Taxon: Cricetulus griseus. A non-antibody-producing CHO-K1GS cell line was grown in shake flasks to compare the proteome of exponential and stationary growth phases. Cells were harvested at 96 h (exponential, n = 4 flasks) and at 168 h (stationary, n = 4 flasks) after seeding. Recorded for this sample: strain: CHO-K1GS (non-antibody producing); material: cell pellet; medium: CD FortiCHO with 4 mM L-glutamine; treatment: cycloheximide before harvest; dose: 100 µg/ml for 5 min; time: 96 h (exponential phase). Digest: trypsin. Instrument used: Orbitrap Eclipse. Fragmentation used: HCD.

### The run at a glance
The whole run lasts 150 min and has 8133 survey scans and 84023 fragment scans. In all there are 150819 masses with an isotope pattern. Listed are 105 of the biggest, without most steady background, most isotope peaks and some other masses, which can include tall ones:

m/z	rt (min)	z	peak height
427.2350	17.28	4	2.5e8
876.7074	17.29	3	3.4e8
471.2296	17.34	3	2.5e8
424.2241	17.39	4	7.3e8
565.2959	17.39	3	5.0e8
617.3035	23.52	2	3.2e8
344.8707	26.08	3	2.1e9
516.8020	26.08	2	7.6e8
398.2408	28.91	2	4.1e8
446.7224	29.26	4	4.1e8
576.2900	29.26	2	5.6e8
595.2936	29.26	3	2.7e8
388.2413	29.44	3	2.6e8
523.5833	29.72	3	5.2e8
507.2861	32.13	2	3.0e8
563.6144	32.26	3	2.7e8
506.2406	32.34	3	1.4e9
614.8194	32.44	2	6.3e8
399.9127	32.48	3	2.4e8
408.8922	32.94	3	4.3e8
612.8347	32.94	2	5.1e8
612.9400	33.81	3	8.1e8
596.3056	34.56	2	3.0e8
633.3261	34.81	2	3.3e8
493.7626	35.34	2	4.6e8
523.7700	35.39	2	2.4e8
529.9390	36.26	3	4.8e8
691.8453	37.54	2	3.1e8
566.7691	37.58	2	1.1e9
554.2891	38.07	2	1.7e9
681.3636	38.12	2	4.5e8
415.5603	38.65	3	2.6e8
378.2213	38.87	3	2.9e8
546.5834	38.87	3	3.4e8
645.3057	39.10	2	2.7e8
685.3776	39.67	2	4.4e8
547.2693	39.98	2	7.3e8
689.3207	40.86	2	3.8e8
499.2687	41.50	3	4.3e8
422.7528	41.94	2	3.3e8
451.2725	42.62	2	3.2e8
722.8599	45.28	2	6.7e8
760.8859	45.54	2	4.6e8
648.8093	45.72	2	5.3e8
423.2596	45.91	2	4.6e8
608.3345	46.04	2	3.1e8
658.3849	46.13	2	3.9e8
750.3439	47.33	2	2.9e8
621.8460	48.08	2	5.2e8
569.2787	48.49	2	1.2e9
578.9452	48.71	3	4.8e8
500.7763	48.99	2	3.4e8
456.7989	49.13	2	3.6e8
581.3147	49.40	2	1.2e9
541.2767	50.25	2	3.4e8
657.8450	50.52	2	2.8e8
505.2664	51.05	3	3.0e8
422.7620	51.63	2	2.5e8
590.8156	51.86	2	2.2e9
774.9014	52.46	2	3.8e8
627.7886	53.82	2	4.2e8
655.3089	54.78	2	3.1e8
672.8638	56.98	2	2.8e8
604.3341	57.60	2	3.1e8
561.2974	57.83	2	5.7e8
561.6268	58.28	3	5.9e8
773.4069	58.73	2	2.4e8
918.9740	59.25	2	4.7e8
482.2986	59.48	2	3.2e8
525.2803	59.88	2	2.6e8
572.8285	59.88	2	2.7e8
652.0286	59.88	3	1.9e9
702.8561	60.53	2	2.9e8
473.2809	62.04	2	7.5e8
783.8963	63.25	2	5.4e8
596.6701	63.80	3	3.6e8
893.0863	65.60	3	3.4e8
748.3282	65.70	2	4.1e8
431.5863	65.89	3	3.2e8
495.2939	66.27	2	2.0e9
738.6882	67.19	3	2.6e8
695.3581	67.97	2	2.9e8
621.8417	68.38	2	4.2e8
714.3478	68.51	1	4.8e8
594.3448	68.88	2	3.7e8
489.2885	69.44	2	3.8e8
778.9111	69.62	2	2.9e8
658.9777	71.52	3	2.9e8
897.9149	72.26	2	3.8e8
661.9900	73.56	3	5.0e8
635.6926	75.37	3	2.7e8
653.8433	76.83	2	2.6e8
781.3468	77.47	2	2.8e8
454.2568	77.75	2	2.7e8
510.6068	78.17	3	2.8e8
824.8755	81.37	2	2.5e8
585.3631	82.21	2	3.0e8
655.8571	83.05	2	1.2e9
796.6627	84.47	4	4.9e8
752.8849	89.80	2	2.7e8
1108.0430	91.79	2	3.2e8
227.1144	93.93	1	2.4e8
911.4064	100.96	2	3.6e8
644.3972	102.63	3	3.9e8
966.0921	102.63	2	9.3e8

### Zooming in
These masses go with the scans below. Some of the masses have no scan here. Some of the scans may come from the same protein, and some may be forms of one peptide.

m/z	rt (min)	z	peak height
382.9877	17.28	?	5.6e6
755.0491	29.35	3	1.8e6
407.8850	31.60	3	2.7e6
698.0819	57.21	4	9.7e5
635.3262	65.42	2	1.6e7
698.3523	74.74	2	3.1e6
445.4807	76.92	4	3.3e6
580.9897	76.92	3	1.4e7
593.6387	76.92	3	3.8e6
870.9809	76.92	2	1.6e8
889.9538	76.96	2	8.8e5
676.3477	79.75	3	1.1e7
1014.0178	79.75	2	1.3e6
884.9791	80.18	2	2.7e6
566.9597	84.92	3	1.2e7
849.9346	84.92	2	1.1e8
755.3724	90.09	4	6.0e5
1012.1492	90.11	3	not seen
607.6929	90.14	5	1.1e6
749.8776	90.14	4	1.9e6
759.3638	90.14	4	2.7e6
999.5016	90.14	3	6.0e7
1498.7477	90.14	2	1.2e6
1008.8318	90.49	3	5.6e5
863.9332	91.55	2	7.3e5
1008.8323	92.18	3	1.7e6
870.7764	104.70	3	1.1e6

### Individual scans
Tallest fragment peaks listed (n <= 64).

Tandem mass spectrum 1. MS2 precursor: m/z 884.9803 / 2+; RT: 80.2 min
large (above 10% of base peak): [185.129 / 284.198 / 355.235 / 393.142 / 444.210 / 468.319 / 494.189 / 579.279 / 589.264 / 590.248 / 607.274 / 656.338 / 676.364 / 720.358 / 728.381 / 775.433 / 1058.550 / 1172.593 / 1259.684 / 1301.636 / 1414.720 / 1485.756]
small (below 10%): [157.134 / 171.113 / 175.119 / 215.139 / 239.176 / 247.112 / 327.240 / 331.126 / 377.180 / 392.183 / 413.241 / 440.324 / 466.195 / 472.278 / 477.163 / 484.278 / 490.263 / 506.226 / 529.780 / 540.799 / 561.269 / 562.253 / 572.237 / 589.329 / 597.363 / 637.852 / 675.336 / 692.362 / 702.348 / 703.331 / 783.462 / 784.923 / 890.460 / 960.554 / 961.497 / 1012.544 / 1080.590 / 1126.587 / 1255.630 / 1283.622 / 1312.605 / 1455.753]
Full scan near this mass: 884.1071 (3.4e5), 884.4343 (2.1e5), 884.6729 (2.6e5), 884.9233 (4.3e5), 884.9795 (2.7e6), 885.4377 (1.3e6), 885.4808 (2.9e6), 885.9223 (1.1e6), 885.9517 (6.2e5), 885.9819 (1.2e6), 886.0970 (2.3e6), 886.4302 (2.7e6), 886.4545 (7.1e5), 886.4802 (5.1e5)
Match: AIVAIENPADVSVISS(fo)R
Confidence: weak, 45%
Other candidates: AIVAIENPADVSVIS(fo)SR (weak, 45%)
The peaks do not settle the modification site.
Interpreted peaks under the best match:
mz,ion
157.134,a(2)
171.113,internal VA
175.119,y(1)
185.129,b(2)
284.198,b(3)
327.240,a(4)
355.235,b(4)
377.180,y(3)
413.241,internal VAIE
440.324,a(5)
468.319,b(5)
490.263,y(4)
529.780,y(10)++
589.329,y(5)
597.363,b(6)
676.364,y(6)
775.433,y(7)
890.460,y(8)
961.497,y(9)
1058.550,y(10)
1172.593,y(11)
1283.622,y(12)-H2O
1301.636,y(12)
1414.720,y(13)
1485.756,y(14)

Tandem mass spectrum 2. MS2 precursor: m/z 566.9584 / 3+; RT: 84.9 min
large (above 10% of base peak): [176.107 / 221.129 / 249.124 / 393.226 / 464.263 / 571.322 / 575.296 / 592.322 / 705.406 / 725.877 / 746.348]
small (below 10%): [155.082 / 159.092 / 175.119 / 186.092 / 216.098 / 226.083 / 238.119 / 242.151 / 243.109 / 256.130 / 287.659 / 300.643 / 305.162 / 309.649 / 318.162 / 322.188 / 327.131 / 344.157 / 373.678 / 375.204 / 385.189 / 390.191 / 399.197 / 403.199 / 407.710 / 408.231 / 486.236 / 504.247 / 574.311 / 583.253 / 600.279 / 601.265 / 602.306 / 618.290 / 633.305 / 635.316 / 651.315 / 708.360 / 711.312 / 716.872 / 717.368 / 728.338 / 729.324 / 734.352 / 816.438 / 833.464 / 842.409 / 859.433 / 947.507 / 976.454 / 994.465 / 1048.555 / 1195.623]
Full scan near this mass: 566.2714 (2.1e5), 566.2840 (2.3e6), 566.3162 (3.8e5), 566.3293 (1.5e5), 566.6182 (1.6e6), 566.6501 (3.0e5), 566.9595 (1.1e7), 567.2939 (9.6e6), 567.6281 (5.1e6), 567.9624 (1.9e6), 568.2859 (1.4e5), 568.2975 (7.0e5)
Match: FTPGTFTNQIQAAFR
Confidence: very strong, 99%
Interpreted peaks:
mz,ion
155.082,internal PG
175.119,y(1)
216.098,internal TN
221.129,a(2)
238.119,internal TPG-H2O
242.151,internal QI
243.109,internal NQ
249.124,b(2)
256.130,internal TPG
305.162,y(2)-NH3
322.188,y(2)
344.157,internal TNQ
375.204,a(4)
385.189,b(4)-H2O
393.226,y(3)
403.199,b(4)
464.263,y(4)
486.236,b(5)-H2O
504.247,b(5)
575.296,y(5)-NH3
592.322,y(5)
618.290,internal PGTFTN
633.305,b(6)-H2O
651.315,b(6)
705.406,y(6)
716.872,y(13)-H2O++
717.368,y(13)-NH3++
725.877,y(13)++
734.352,b(7)-H2O
816.438,y(7)-NH3
833.464,y(7)
947.507,y(8)
976.454,b(9)-H2O
994.465,b(9)
1048.555,y(9)
1195.623,y(10)

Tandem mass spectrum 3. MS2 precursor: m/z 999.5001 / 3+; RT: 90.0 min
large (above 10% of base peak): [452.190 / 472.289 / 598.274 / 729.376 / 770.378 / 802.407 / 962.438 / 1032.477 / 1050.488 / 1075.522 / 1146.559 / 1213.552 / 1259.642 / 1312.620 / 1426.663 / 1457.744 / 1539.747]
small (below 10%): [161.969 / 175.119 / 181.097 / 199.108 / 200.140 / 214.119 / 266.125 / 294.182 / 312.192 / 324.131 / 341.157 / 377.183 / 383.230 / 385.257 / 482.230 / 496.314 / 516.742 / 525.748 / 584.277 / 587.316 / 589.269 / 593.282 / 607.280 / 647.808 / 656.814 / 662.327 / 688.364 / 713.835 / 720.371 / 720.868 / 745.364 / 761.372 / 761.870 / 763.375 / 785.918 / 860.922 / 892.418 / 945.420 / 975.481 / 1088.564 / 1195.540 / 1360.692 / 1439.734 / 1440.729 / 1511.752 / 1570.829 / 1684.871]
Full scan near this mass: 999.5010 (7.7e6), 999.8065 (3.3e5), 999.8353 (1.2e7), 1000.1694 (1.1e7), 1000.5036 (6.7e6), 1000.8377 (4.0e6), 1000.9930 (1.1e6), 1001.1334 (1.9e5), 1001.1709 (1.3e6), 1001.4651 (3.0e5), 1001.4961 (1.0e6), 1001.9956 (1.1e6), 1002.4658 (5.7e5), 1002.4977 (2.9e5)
Match: ADHQPLTEASYVNLPTIALC(cam)NTDSPLR
Confidence: very strong, 99%
Interpreted peaks:
mz,ion
175.119,y(1)
181.097,internal PT-H2O
199.108,internal PT
214.119,internal VN
266.125,internal HQ
294.182,internal PLT-H2O
312.192,internal PLT
324.131,b(3)
377.183,internal YVN
383.230,internal PTIA
385.257,y(3)
452.190,b(4)
472.289,y(4)
482.230,b(9)++
496.314,internal PTIAL
516.742,b(10)-H2O++
525.748,b(10)++
587.316,y(5)
598.274,b(11)-H2O++
607.280,b(11)++
647.808,b(12)-H2O++
656.814,b(12)++
662.327,b(6)
688.364,y(6)
713.835,b(13)++
720.371,y(13)-H2O++
720.868,y(13)-NH3++
729.376,y(13)++
745.364,b(7)-H2O
761.372,b(14)-H2O++
761.870,b(14)-NH3++
763.375,b(7)
770.378,b(14)++
785.918,y(14)++
802.407,y(7)
860.922,b(16)-NH3++
892.418,b(8)
945.420,y(8)-NH3
962.438,y(8)
1032.477,b(10)-H2O
1050.488,b(10)
1075.522,y(9)
1146.559,y(10)
1195.540,b(11)-H2O
1213.552,b(11)
1259.642,y(11)
1312.620,b(12)
1360.692,y(12)
1426.663,b(13)
1439.734,y(13)-H2O
1440.729,y(13)-NH3
1457.744,y(13)
1511.752,a(14)
1539.747,b(14)
1570.829,y(14)
1684.871,y(15)

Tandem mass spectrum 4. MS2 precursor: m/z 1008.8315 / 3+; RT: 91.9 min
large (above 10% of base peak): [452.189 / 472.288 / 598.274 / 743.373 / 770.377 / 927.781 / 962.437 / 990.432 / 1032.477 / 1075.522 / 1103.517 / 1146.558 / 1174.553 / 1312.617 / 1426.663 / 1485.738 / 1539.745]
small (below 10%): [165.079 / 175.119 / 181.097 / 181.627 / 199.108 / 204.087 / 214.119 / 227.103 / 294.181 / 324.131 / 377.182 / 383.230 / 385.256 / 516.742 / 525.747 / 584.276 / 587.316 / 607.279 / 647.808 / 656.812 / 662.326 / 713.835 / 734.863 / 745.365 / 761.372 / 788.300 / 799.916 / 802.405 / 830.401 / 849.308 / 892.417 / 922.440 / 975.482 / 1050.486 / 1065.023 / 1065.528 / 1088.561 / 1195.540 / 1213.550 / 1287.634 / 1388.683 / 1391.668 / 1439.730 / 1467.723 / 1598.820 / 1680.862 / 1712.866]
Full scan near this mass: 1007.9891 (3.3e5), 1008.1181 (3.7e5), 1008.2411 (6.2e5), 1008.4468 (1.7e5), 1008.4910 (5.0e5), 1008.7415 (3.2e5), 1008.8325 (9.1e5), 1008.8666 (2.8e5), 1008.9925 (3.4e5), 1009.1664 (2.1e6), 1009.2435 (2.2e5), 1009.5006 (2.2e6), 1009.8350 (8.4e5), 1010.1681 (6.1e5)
Compared with scan 3, this peptide measures about 27.99 Da heavier. Shared peaks include that scan's b(13), b(13)++, b(14), b(14)++, y(1), y(3), y(4) and y(5). Shifted by that mass: scan 3's y(7) to 830.401, y(8) to 990.432, y(9) to 1103.517, y(10) to 1174.553, y(11) to 1287.634.
Match: ADHQPLTEASYVNLPTIALC(cam)NT(fo)DSPLR
Confidence: weak, 60%
Other candidates: ADHQPLTEASYVNLPT(fo)IALC(cam)NTDSPLR (very weak, 15%)
The peaks do not settle the modification site.
Interpreted peaks under the best match:
mz,ion
175.119,y(1)
181.097,internal PT-H2O
199.108,internal PT
214.119,internal VN
324.131,b(3)
377.182,internal YVN
383.230,internal PTIA
385.256,y(3)
452.189,b(4)
472.288,y(4)
516.742,b(10)-H2O++
525.747,b(10)++
587.316,y(5)
598.274,b(11)-H2O++
607.279,b(11)++
647.808,b(12)-H2O++
656.812,b(12)++
662.326,b(6)
713.835,b(13)++
734.863,y(13)-NH3++
743.373,y(13)++
745.365,b(7)-H2O
761.372,b(14)-H2O++
770.377,b(14)++
799.916,y(14)++
830.401,y(7)
892.417,b(8)
990.432,y(8)
1032.477,b(10)-H2O
1050.486,b(10)
1103.517,y(9)
1146.558,b(21)-NH3++
1174.553,y(10)
1195.540,b(11)-H2O
1213.550,b(11)
1287.634,y(11)
1312.617,b(12)
1388.683,y(12)
1426.663,b(13)
1467.723,y(13)-H2O
1485.738,y(13)
1539.745,b(14)
1598.820,y(14)
1712.866,y(15)

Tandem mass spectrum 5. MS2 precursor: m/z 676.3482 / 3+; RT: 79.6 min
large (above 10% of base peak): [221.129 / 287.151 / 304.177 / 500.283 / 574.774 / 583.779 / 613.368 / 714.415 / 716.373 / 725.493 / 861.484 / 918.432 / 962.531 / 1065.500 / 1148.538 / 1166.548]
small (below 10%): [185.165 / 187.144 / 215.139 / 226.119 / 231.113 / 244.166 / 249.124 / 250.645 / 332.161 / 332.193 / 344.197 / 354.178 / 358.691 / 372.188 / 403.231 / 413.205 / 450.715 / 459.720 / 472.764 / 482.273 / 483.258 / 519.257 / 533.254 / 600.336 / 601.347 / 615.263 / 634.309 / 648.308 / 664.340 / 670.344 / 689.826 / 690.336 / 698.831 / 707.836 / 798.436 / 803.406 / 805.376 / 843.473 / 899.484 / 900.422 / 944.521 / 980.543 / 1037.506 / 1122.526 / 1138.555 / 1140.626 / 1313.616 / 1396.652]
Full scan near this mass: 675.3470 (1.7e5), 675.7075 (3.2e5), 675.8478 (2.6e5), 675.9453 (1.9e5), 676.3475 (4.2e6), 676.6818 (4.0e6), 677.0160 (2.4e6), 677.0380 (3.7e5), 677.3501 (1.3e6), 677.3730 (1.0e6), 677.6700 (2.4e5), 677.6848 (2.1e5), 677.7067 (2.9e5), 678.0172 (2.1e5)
Match: FRPSLDSDFTFTLPAGQK
Confidence: very strong, 99%
Interpreted peaks:
mz,ion
187.144,internal TL-CO
215.139,internal TL
221.129,internal FT-CO
226.119,internal PAG
231.113,internal FT-H2O
249.124,internal FT
250.645,y(5)++
287.151,b(2)-NH3
304.177,b(2)
332.193,y(3)
354.178,internal PAGQ
358.691,b(6)++
403.231,y(4)
413.205,internal PSLD
450.715,b(8)-H2O++
459.720,b(8)++
472.764,y(9)-H2O++
483.258,y(5)-NH3
500.283,y(5)
533.254,b(9)++
574.774,b(10)-H2O++
583.779,b(10)++
601.347,b(5)
613.368,y(6)
615.263,internal PSLDSD
648.308,b(11)-H2O++
670.344,precursor-H2O+++
698.831,b(12)-H2O++
707.836,b(12)++
714.415,y(7)
716.373,b(6)
803.406,b(7)
843.473,y(8)-H2O
861.484,y(8)
900.422,b(8)-H2O
918.432,b(8)
944.521,y(9)-H2O
962.531,y(9)
1037.506,a(9)
1065.500,b(9)
1138.555,a(10)
1148.538,b(10)-H2O
1166.548,b(10)
1313.616,b(11)
1396.652,b(12)-H2O

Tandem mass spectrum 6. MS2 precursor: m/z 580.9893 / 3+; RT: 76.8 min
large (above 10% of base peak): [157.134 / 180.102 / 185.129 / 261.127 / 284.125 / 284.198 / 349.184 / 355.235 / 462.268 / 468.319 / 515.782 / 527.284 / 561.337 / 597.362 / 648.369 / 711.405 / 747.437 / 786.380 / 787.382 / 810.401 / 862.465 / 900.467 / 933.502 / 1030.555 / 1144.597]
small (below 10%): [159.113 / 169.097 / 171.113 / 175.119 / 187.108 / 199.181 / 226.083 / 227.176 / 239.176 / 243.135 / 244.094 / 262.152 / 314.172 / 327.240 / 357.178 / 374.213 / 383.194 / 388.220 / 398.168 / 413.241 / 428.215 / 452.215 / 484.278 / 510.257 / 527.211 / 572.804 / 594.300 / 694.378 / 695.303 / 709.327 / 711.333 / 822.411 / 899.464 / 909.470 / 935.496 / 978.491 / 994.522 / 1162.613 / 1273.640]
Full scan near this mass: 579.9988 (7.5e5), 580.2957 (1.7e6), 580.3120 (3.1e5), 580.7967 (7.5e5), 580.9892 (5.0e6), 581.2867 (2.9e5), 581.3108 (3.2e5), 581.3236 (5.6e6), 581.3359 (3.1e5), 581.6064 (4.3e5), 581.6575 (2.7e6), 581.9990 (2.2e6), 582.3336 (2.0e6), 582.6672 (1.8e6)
Match: AIVAIENPADVSVISSR
Confidence: very strong, 99%
Interpreted peaks:
mz,ion
157.134,a(2)
159.113,internal VS-CO
169.097,internal PA
171.113,internal VA
175.119,y(1)
185.129,b(2)
187.108,internal VS
226.083,internal EN-H2O
243.135,internal IE
244.094,internal EN
262.152,y(2)
284.125,internal PAD
284.198,b(3)
314.172,internal AIE
327.240,a(4)
349.184,y(3)
355.235,b(4)
357.178,internal IEN
383.194,internal PADV
398.168,internal NPAD
413.241,internal VAIE
428.215,internal AIEN
462.268,y(4)
468.319,b(5)
515.782,y(10)++
561.337,y(5)
572.804,y(11)++
597.362,b(6)
648.369,y(6)
694.378,b(7)-NH3
711.405,b(7)
747.437,y(7)
862.465,y(8)
933.502,y(9)
994.522,b(10)
1030.555,y(10)
1144.597,y(11)
1162.613,b(12)-H2O
1273.640,y(12)
Probable second peptide in the scan: LLLLDYAANR, 2+, precursor 581.34. Ions: b(2) 227.176, y(5) 594.300, y(6) 709.327, y(7) 822.411, y(8) 935.496

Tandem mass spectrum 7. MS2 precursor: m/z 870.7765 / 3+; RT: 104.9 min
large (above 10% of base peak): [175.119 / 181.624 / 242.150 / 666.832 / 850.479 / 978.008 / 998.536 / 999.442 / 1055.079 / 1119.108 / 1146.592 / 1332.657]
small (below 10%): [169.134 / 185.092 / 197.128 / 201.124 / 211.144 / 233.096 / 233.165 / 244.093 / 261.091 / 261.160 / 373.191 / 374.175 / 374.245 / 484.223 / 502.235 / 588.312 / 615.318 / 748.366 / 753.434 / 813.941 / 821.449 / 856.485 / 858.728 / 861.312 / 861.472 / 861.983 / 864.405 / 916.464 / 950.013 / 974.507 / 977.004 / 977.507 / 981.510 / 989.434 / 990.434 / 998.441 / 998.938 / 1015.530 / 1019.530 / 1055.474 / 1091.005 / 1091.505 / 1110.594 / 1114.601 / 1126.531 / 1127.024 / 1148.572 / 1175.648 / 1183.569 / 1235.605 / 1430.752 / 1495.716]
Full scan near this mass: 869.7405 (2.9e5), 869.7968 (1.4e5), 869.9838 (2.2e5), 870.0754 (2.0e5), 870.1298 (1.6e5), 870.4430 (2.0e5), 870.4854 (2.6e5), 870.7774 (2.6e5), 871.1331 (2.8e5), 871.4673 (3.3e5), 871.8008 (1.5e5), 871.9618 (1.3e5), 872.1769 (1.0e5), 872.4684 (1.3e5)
Match: no confident match
Seems to contain ions of: IFLIDC(cam)PGVVYPSEDSETDIVLK, 3+, precursor 870.44. Ions: b(2) 261.160, b(3) 374.245, b(8) 916.464, b(9) 1015.530, y(9) 1019.530, b(10) 1114.601, y(10) 1148.572, y(11) 1235.605, y(12) 1332.657, y(13) 1495.716

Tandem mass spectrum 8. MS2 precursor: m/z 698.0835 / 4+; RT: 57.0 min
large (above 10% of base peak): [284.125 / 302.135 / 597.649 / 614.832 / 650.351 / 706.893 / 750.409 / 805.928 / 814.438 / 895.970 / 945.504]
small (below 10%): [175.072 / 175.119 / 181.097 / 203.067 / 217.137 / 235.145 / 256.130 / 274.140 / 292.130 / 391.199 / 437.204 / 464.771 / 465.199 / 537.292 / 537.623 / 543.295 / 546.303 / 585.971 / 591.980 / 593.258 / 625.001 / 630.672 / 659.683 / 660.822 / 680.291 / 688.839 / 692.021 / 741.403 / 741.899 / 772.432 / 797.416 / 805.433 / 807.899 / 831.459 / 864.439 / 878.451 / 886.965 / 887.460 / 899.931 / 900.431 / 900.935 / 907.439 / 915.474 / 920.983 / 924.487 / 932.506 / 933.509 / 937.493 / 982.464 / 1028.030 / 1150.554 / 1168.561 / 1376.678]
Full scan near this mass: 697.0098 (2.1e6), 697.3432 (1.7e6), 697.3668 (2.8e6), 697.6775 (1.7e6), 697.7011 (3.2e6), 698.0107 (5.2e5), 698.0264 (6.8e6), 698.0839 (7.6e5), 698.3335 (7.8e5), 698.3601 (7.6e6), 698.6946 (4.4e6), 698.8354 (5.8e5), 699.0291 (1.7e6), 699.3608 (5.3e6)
Match: GAESSGDMDVLLTHPNFTSESNKQPK
Confidence: weak, 60%
Interpreted peaks:
mz,ion
688.839,y(12)++
807.899,y(14)++
864.439,y(15)++
920.983,y(16)++
1028.030,y(18)++
1376.678,y(12)
Probable second peptide in the scan: DSVYQSIAHYRPISNVSR, 3+, precursor 698.03. Ions: y(1) 175.119, b(2) 203.067, b(3) 302.135, b(4) 465.199, b(5) 593.258, b(6) 680.291, y(7) 772.432

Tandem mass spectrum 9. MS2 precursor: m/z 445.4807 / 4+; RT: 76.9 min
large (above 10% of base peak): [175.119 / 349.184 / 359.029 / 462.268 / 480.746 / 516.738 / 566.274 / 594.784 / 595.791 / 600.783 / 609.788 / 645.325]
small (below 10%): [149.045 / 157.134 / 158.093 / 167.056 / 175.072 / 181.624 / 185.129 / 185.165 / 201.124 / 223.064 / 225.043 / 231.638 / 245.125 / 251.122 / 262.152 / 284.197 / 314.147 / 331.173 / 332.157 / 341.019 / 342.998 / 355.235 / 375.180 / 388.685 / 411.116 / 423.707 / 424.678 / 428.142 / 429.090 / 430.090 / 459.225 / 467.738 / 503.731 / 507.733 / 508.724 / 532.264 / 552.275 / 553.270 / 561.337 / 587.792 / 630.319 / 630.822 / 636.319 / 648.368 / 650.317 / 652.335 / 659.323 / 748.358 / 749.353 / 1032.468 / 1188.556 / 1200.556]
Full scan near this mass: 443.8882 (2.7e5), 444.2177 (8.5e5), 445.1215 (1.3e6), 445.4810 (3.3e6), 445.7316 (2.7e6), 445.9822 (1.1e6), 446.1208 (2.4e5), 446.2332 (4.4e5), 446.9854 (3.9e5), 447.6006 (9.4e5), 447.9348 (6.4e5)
Relative to scan 6, this peptide measures about 37.95 Da heavier. Shared peaks include scan 6's b(3), b(4), y(1), y(2), y(3), y(4), y(5) and y(6). Shifted by that mass: scan 6's b(7) to 749.353, b(10) to 1032.468.
Match: AIVAIENPADVSVISSR with a calcium ion in place of two protons (+37.947 Da) (unlocalised)
Confidence: strong, 90%
Interpreted peaks:
mz,ion
157.134,a(2)
158.093,y(1)-NH3
175.119,y(1)
185.129,b(2)
231.638,y(4)++
245.125,y(2)-NH3
262.152,y(2)
284.197,b(3)
331.173,y(3)-H2O
332.157,y(3)-NH3
349.184,y(3)
355.235,b(4)
462.268,y(4)
561.337,y(5)
648.368,y(6)
748.358,y(14)++
749.353,b(7)
1032.468,b(10)
1200.556,b(12)-H2O

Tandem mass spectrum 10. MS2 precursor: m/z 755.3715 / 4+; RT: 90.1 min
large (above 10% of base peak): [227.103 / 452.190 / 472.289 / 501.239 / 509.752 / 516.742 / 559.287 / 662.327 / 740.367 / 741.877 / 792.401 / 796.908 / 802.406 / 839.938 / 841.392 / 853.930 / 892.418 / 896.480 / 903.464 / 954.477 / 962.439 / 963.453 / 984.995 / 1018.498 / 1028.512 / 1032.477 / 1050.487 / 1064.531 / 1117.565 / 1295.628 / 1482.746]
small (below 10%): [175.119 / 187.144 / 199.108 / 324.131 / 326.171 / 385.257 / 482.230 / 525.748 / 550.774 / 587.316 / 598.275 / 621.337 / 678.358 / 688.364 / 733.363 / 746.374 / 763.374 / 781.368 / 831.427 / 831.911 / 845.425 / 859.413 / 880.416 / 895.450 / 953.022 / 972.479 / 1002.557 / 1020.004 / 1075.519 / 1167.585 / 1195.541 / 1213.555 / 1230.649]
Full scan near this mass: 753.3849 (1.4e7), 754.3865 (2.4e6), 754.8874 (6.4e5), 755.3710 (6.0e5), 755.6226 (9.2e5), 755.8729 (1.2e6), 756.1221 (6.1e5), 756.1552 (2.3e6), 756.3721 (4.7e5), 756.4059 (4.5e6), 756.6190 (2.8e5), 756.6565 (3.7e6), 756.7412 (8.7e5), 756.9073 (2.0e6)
Match: not identified

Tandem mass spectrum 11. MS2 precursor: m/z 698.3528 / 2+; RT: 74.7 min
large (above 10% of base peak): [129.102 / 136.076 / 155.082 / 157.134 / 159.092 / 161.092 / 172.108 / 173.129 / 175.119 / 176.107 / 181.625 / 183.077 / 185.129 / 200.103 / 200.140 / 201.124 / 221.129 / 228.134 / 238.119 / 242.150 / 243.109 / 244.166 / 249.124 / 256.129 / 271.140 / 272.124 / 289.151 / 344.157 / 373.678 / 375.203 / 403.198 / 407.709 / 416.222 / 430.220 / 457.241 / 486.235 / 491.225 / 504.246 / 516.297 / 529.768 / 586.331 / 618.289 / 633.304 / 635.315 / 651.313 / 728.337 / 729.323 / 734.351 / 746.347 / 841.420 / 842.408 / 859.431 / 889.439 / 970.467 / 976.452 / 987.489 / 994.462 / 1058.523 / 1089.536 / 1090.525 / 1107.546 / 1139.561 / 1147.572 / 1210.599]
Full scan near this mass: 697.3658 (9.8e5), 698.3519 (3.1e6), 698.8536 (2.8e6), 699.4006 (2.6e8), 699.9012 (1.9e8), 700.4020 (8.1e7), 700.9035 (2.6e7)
Compared with scan 2, this peptide measures about 303.16 Da lighter. Recurring here: scan 2's b(2), b(4), b(5), b(6) and b(9). Shifted by that mass: scan 2's y(5) to 289.151 (y(3) here).
Match: FTPGTFTNQIQAA
Confidence: very strong, 99%
Interpreted peaks:
mz,ion
161.092,y(2)
221.129,a(2)
238.119,internal TPG-H2O
249.124,b(2)
256.129,internal TPG
271.140,y(3)-H2O
272.124,y(3)-NH3
289.151,y(3)
344.157,internal TNQ
375.203,a(4)
403.198,b(4)
457.241,internal TNQI
486.235,b(5)-H2O
491.225,internal FTNQ
504.246,b(5)
618.289,internal PGTFTN
633.304,b(6)-H2O
651.313,b(6)
734.351,b(7)-H2O
976.452,b(9)-H2O
994.462,b(9)
1089.536,b(10)-H2O
1090.525,b(10)-NH3
1107.546,b(10)
1147.572,y(11)

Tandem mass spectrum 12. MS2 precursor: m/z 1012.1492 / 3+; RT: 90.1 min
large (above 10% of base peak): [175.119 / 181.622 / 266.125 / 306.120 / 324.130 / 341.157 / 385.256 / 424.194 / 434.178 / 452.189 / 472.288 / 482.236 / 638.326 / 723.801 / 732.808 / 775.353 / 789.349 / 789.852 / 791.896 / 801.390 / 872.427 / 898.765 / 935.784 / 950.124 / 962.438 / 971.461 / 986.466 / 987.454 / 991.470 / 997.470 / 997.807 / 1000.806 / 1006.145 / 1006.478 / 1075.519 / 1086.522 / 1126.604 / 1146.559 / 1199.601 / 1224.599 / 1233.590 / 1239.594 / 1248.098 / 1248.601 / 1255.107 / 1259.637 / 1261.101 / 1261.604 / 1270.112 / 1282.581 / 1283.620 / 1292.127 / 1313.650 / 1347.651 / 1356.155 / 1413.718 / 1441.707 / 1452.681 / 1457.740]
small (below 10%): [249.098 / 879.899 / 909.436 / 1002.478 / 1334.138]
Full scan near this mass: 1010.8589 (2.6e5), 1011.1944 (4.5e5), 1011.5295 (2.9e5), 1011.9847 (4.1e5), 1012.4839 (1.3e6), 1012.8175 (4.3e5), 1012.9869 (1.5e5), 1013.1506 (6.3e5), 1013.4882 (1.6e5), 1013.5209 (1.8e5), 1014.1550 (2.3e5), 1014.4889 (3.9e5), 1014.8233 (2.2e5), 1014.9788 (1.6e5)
Match: ADHQPLTEASYVNLPTIALC(cam)NTDSPLR + a calcium ion in place of two protons (+37.947 Da) (site open)
Confidence: weak, 40%
Interpreted peaks:
mz,ion
175.119,y(1)
266.125,internal HQ
306.120,b(3)-H2O
324.130,b(3)
385.256,y(3)
424.194,a(4)
434.178,b(4)-H2O
452.189,b(4)
472.288,y(4)
723.801,b(13)-H2O++
732.808,b(13)++
789.349,b(14)++
789.852,b(14)++ isotope
950.124,y(25)+++
962.438,y(8)
971.461,b(18)-H2O++
1006.145,precursor-H2O+++
1006.478,precursor-NH3+++
1075.519,y(9)
1146.559,y(10)
1259.637,y(11)
1283.620,y(23)-NH3++
1292.127,y(23)++
1347.651,y(24)-NH3++
1356.155,y(24)++
1457.740,y(13)

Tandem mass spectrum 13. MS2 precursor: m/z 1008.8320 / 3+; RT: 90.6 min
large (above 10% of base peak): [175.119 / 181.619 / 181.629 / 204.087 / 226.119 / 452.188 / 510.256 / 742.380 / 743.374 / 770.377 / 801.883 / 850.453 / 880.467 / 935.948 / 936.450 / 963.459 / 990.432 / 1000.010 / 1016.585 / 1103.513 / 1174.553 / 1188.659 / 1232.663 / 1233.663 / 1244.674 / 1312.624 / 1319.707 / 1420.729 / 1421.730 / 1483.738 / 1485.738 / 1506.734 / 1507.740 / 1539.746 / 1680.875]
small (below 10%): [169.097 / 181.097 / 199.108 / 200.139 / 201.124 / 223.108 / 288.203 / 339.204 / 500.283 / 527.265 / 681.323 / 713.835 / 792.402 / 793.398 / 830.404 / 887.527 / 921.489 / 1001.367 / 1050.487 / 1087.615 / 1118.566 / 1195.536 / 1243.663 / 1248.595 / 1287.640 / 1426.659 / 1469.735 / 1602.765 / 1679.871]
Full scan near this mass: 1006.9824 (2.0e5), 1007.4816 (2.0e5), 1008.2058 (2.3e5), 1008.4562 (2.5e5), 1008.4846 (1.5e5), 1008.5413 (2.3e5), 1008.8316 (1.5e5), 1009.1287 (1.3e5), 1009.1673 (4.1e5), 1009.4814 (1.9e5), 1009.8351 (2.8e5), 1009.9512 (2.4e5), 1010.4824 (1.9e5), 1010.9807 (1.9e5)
Relative to scan 3, the neutral mass is about 28.00 Da heavier. The peaks in common include scan 3's b(4), b(10), b(12), b(13), b(13)++, b(14), b(14)++ and y(1). Shifted by that mass: scan 3's y(4) to 500.283, y(7) to 830.404, y(8) to 990.432, y(9) to 1103.513, y(10) to 1174.553.
Match: ADHQPLTEASYVNLPTIALC(cam)NTDS(fo)PLR
Confidence: strong, 85%
Interpreted peaks:
mz,ion
175.119,y(1)
288.203,y(2)
339.204,internal QPL
452.188,b(4)
500.283,y(4)
713.835,b(13)++
743.374,y(13)++
770.377,b(14)++
830.404,y(7)
963.459,b(9)
990.432,y(8)
1050.487,b(10)
1103.513,y(9)
1174.553,y(10)
1195.536,b(11)-H2O
1287.640,y(11)
1312.624,b(12)
1426.659,b(13)
1485.738,y(13)
1539.746,b(14)

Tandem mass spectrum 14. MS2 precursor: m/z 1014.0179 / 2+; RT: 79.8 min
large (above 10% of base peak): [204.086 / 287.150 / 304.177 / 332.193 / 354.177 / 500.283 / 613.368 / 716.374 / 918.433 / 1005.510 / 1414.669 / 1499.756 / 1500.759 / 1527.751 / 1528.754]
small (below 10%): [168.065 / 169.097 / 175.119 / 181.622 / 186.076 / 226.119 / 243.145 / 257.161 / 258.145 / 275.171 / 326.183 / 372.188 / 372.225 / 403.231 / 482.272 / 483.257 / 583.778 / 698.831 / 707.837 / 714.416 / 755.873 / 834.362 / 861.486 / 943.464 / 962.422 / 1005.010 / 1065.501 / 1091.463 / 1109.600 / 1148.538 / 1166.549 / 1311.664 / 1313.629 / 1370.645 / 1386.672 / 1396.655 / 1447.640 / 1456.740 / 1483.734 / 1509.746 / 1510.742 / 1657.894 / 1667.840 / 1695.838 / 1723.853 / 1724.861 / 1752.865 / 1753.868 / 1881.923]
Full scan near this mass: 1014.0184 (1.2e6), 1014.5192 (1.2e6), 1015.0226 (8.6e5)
Same neutral mass as scan 5, in a different charge state and at about the same time. Shared peaks include that scan's b(11), b(12)++, y(3), y(4), y(5), y(6), y(7) and y(8).
Match: FRPSLDSDFTFTLPAGQK
Confidence: very strong, 99%
Interpreted peaks:
mz,ion
169.097,internal PA
226.119,internal PAG
257.161,y(2)-H2O
258.145,y(2)-NH3
275.171,y(2)
287.150,b(2)-NH3
304.177,b(2)
332.193,y(3)
354.177,internal PAGQ
403.231,y(4)
483.257,y(5)-NH3
500.283,y(5)
583.778,b(10)++
613.368,y(6)
698.831,b(12)-H2O++
707.837,b(12)++
714.416,y(7)
716.374,b(6)
755.873,b(13)-NH3++
861.486,y(8)
918.433,b(8)
1005.010,precursor-H2O++
1005.510,precursor-NH3++
1065.501,b(9)
1109.600,y(10)
1148.538,b(10)-H2O
1166.549,b(10)
1311.664,y(12)
1313.629,b(11)
1386.672,a(12)
1396.655,b(12)-H2O
1414.669,b(12)
1499.756,a(13)
1500.759,a(13) isotope
1509.746,b(13)-H2O
1510.742,b(13)-H2O isotope
1527.751,b(13)
1528.754,b(13) isotope
1667.840,a(15)
1695.838,b(15)
1723.853,y(16)
1724.861,a(16)
1752.865,b(16)
1753.868,b(16) isotope

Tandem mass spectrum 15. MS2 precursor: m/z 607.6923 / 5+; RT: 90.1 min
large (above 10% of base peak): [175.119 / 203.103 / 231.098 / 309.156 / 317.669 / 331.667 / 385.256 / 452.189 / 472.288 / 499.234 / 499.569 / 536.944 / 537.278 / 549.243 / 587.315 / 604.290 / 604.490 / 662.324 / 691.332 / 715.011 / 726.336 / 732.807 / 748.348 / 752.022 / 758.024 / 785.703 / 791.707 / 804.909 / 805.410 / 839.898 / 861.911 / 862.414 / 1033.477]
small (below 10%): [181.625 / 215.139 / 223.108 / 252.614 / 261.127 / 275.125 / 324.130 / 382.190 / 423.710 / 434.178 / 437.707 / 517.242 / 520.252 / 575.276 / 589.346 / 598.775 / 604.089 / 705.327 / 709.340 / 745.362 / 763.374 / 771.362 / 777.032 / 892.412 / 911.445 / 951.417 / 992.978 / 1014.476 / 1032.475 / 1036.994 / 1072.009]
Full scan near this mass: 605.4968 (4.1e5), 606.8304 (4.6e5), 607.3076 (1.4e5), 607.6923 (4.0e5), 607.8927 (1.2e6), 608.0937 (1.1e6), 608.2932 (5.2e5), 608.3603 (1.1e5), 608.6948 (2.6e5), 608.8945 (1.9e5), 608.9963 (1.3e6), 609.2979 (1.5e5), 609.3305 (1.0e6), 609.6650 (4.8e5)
Match: not identified

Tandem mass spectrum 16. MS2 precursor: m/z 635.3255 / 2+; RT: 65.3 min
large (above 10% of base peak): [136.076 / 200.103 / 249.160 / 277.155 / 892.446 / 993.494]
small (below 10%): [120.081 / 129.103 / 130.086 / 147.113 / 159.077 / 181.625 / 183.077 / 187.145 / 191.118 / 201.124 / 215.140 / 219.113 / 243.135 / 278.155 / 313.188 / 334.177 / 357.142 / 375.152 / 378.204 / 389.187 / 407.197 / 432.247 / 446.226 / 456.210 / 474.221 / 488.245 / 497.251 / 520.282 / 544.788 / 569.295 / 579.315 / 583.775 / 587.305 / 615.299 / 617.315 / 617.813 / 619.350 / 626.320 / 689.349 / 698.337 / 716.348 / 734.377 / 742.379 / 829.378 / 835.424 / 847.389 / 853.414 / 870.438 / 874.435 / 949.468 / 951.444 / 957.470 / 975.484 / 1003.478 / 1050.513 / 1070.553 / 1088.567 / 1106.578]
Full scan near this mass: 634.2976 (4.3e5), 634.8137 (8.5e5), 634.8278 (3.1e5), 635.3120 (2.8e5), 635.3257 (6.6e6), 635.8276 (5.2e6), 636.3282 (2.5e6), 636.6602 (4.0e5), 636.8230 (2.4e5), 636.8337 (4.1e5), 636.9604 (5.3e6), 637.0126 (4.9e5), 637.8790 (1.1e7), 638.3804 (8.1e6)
Match: YITGTDVLEMK
Confidence: very strong, 99%
Interpreted peaks:
mz,ion
129.103,y(1)-H2O
130.086,y(1)-NH3
136.076,Imm-Y
147.113,y(1)
159.077,internal TG
187.145,internal IT-CO
215.140,internal IT
243.135,internal LE
249.160,a(2)
277.155,b(2)
278.155,y(2)
375.152,internal TGTD
378.204,b(3)
389.187,y(3)-H2O
407.197,y(3)
488.245,y(9)-H2O++
497.251,y(9)++
520.282,y(4)
544.788,y(10)-H2O++
619.350,y(5)
626.320,precursor-H2O++
734.377,y(6)
835.424,y(7)
874.435,y(8)-H2O
892.446,y(8)
975.484,y(9)-H2O
993.494,y(9)
1088.567,y(10)-H2O
1106.578,y(10)

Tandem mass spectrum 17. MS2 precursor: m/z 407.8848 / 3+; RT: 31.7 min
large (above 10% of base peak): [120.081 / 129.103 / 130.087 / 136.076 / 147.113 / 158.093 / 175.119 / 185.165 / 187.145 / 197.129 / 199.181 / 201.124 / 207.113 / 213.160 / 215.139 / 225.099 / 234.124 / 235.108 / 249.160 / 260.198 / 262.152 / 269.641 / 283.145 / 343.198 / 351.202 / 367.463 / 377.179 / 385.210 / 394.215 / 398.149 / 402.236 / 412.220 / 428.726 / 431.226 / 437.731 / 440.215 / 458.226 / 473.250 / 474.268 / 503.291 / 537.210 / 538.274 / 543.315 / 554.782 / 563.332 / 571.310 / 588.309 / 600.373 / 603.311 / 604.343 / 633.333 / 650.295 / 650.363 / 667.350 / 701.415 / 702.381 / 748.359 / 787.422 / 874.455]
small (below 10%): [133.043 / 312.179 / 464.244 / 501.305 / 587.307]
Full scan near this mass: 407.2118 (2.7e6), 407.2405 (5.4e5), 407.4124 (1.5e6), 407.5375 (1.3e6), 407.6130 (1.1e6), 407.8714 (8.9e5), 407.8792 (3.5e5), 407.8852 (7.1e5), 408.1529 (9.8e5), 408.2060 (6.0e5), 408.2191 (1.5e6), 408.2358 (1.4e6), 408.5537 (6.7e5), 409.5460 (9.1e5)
Match: LYASHSQFIR
Confidence: very strong, 99%
Interpreted peaks:
mz,ion
120.081,Imm-F
136.076,Imm-Y
158.093,y(1)-NH3
175.119,y(1)
249.160,a(2)
385.210,y(6)-H2O++
394.215,y(6)++
428.726,y(7)-H2O++
437.731,y(7)++
464.244,y(8)-H2O++
473.250,y(8)++
554.782,y(9)++
563.332,y(4)
633.333,y(5)-NH3
650.363,y(5)
787.422,y(6)
874.455,y(7)
Probable second peptide in the scan: KVDDIIC(cam)DSR, 3+, precursor 407.54. Ions: y(2) 262.152, b(3) 343.198, y(3) 377.179, b(4) 458.226, y(4) 537.210, b(5) 571.310, y(5) 650.295

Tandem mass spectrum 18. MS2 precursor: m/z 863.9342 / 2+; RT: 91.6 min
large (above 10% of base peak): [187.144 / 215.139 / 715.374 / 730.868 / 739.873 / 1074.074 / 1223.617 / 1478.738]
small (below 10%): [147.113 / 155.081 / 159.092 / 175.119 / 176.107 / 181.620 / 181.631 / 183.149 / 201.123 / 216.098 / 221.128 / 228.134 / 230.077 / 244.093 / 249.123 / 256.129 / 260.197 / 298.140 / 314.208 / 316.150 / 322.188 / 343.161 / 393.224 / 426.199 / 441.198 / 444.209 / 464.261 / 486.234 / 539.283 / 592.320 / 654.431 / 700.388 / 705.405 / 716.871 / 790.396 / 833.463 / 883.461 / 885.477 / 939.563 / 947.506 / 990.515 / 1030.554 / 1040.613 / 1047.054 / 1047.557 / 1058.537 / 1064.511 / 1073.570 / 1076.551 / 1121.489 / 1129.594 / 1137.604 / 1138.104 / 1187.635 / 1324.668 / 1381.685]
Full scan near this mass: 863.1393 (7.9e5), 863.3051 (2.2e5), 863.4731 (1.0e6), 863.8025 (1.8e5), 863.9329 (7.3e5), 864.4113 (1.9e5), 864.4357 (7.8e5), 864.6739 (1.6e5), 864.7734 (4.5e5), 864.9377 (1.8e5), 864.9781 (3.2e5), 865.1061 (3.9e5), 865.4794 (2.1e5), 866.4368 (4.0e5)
Against scan 2, the neutral mass is about 28.00 Da heavier. The peaks in common include that scan's y(1), y(2), y(3), y(4), y(5), y(6), y(7) and y(8). Moved by the same mass, divided by the ion's charge: scan 2's y(9) to 1076.551, y(10) to 1223.617, y(13)++ to 739.873.
Match: FTPGTFT(fo)NQIQAAFR
Confidence: strong, 90%
Interpreted peaks:
mz,ion
155.081,internal PG
175.119,y(1)
216.098,internal T(fo)N-CO
221.128,a(2)
244.093,internal T(fo)N
249.123,b(2)
256.129,internal TPG
322.188,y(2)
393.224,y(3)
464.261,y(4)
486.234,b(5)-H2O
592.320,y(5)
705.405,y(6)
730.868,y(13)-H2O++
739.873,y(13)++
790.396,y(14)++
833.463,y(7)
947.506,y(8)
1058.537,y(9)-H2O
1076.551,y(9)
1223.617,y(10)
1324.668,y(11)
1381.685,y(12)
1478.738,y(13)

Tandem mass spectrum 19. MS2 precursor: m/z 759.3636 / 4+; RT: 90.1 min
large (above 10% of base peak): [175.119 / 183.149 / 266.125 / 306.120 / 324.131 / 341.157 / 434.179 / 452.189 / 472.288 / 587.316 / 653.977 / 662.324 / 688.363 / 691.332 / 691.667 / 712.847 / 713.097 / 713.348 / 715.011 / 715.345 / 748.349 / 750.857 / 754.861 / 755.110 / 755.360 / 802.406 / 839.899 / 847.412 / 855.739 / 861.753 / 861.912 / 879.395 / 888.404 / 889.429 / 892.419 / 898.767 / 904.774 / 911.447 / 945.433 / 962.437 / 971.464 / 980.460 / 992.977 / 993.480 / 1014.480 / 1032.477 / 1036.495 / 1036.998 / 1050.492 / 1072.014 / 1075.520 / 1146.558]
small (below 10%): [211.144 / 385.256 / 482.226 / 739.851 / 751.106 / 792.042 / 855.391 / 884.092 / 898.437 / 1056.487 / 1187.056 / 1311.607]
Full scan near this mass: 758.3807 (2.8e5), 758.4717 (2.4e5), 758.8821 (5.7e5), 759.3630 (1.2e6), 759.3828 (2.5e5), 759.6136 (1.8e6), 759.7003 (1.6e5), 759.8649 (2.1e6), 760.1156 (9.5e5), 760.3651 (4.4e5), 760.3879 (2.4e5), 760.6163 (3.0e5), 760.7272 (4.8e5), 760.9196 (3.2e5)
Match: unidentified

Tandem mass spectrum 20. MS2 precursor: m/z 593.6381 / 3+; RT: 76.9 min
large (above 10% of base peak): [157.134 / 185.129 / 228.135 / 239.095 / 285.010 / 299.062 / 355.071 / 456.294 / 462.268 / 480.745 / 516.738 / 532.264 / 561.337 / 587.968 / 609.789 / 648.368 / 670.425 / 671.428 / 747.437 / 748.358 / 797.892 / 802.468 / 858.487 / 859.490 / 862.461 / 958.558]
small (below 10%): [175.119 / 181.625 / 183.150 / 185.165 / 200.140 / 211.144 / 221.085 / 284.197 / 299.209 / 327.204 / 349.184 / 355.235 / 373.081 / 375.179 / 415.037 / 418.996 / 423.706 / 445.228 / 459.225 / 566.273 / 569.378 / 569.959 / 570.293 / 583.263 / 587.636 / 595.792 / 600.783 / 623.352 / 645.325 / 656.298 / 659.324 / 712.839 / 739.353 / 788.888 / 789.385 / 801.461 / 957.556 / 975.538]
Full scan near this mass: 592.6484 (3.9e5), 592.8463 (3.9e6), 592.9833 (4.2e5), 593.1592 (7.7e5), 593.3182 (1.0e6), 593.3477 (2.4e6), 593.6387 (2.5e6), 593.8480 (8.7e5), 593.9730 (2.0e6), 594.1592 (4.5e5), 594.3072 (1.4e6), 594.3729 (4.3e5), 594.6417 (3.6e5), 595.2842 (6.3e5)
Same neutral mass as scan 9, at another charge and at about the same time. The peaks in common include that scan's b(3), b(4), y(1), y(3), y(4), y(5), y(6) and y(14)++.
Match: AIVAIENPADVSVISSR with a calcium ion in place of two protons (+37.947 Da) (unlocalised)
Confidence: strong, 90%
Interpreted peaks:
mz,ion
157.134,a(2)
175.119,y(1)
185.129,b(2)
284.197,b(3)
349.184,y(3)
355.235,b(4)
462.268,y(4)
532.264,y(15)+++
561.337,y(5)
569.959,y(16)+++
570.293,y(16)+++ isotope
587.636,precursor-H2O+++
587.968,precursor-NH3+++
648.368,y(6)
656.298,y(12)++
712.839,y(13)++
739.353,y(14)-H2O++
747.437,y(7)
748.358,y(14)++
788.888,y(15)-H2O++
789.385,y(15)-NH3++
797.892,y(15)++
862.461,y(8)

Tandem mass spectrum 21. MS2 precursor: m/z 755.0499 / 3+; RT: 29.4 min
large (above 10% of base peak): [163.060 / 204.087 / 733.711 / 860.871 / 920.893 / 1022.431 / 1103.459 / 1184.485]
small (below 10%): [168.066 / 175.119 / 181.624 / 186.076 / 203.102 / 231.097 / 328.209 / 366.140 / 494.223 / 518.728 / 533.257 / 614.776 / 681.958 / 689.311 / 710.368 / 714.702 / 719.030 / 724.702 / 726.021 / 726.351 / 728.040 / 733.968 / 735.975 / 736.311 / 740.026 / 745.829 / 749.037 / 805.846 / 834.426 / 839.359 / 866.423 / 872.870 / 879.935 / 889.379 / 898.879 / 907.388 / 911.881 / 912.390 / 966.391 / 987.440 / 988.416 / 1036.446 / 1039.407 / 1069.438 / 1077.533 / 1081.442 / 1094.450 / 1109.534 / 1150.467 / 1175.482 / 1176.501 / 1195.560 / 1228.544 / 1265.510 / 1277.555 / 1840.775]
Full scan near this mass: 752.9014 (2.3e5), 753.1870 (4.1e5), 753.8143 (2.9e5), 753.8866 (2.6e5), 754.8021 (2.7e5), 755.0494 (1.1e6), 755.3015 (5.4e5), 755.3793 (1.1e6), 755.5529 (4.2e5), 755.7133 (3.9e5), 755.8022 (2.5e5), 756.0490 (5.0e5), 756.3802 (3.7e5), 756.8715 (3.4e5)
Match: not identified

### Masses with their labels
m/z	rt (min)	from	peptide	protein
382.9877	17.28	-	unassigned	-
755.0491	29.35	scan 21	unassigned	-
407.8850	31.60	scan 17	LYASHSQFIR	Nudt9
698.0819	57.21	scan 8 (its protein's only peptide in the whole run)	GAESSGDMDVLLTHPNFTSESNKQPK (uncertain)	Polb, if the peptide is right (rests on one peptide)
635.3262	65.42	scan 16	YITGTDVLEMK	Tmed5
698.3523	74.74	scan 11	FTPGTFTNQIQAA	Rpsa
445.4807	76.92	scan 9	AIVAIENPADVSVISSR + a calcium ion in place of two protons (+37.947 Da) (site open)	Rpsa
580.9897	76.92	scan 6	AIVAIENPADVSVISSR	Rpsa
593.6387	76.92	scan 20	AIVAIENPADVSVISSR + a calcium ion in place of two protons (+37.947 Da) (site open)	Rpsa
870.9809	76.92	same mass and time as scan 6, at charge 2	AIVAIENPADVSVISSR	Rpsa
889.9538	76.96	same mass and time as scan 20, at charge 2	AIVAIENPADVSVISSR with a calcium ion in place of two protons (+37.947 Da); the site is not settled	Rpsa
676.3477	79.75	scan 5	FRPSLDSDFTFTLPAGQK	Tmed5
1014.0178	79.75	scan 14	FRPSLDSDFTFTLPAGQK	Tmed5
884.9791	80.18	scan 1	AIVAIENPADVSVISS(fo)R (site uncertain)	Rpsa
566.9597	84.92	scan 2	FTPGTFTNQIQAAFR	Rpsa
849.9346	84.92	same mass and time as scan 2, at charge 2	FTPGTFTNQIQAAFR	Rpsa
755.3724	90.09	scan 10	unassigned	-
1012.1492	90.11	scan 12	ADHQPLTEASYVNLPTIALC(cam)NTDSPLR plus a calcium ion in place of two protons (+37.947 Da), site not determined (only a guess)	Rpsa, if the peptide is right
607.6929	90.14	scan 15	unassigned	-
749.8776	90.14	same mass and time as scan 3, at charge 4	ADHQPLTEASYVNLPTIALC(cam)NTDSPLR	Rpsa
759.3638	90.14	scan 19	unassigned	-
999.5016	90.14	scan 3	ADHQPLTEASYVNLPTIALC(cam)NTDSPLR	Rpsa
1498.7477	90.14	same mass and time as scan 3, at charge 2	ADHQPLTEASYVNLPTIALC(cam)NTDSPLR	Rpsa
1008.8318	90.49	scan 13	ADHQPLTEASYVNLPTIALC(cam)NTDS(fo)PLR	Rpsa
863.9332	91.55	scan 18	FTPGTFT(fo)NQIQAAFR	Rpsa
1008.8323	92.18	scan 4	ADHQPLTEASYVNLPTIALC(cam)NT(fo)DSPLR (uncertain)	Rpsa, if the peptide is right
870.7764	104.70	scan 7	unassigned	-

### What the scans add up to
- Scans 1, 2, 3, 6, 9, 11, 13, 18 and 20: 4 peptides of Small ribosomal subunit protein uS2 (Rpsa, P38982). These scans cover residues 64-80, 103-117 and 129-155 of its 295 residues. Scans 4 and 12 may belong here too.
- Scans 5, 14 and 16: 2 peptides of Transmembrane emp24 domain-containing protein 5 (Tmed5, G3HED4). These scans cover residues 29-46 and 143-153 of its 230 residues.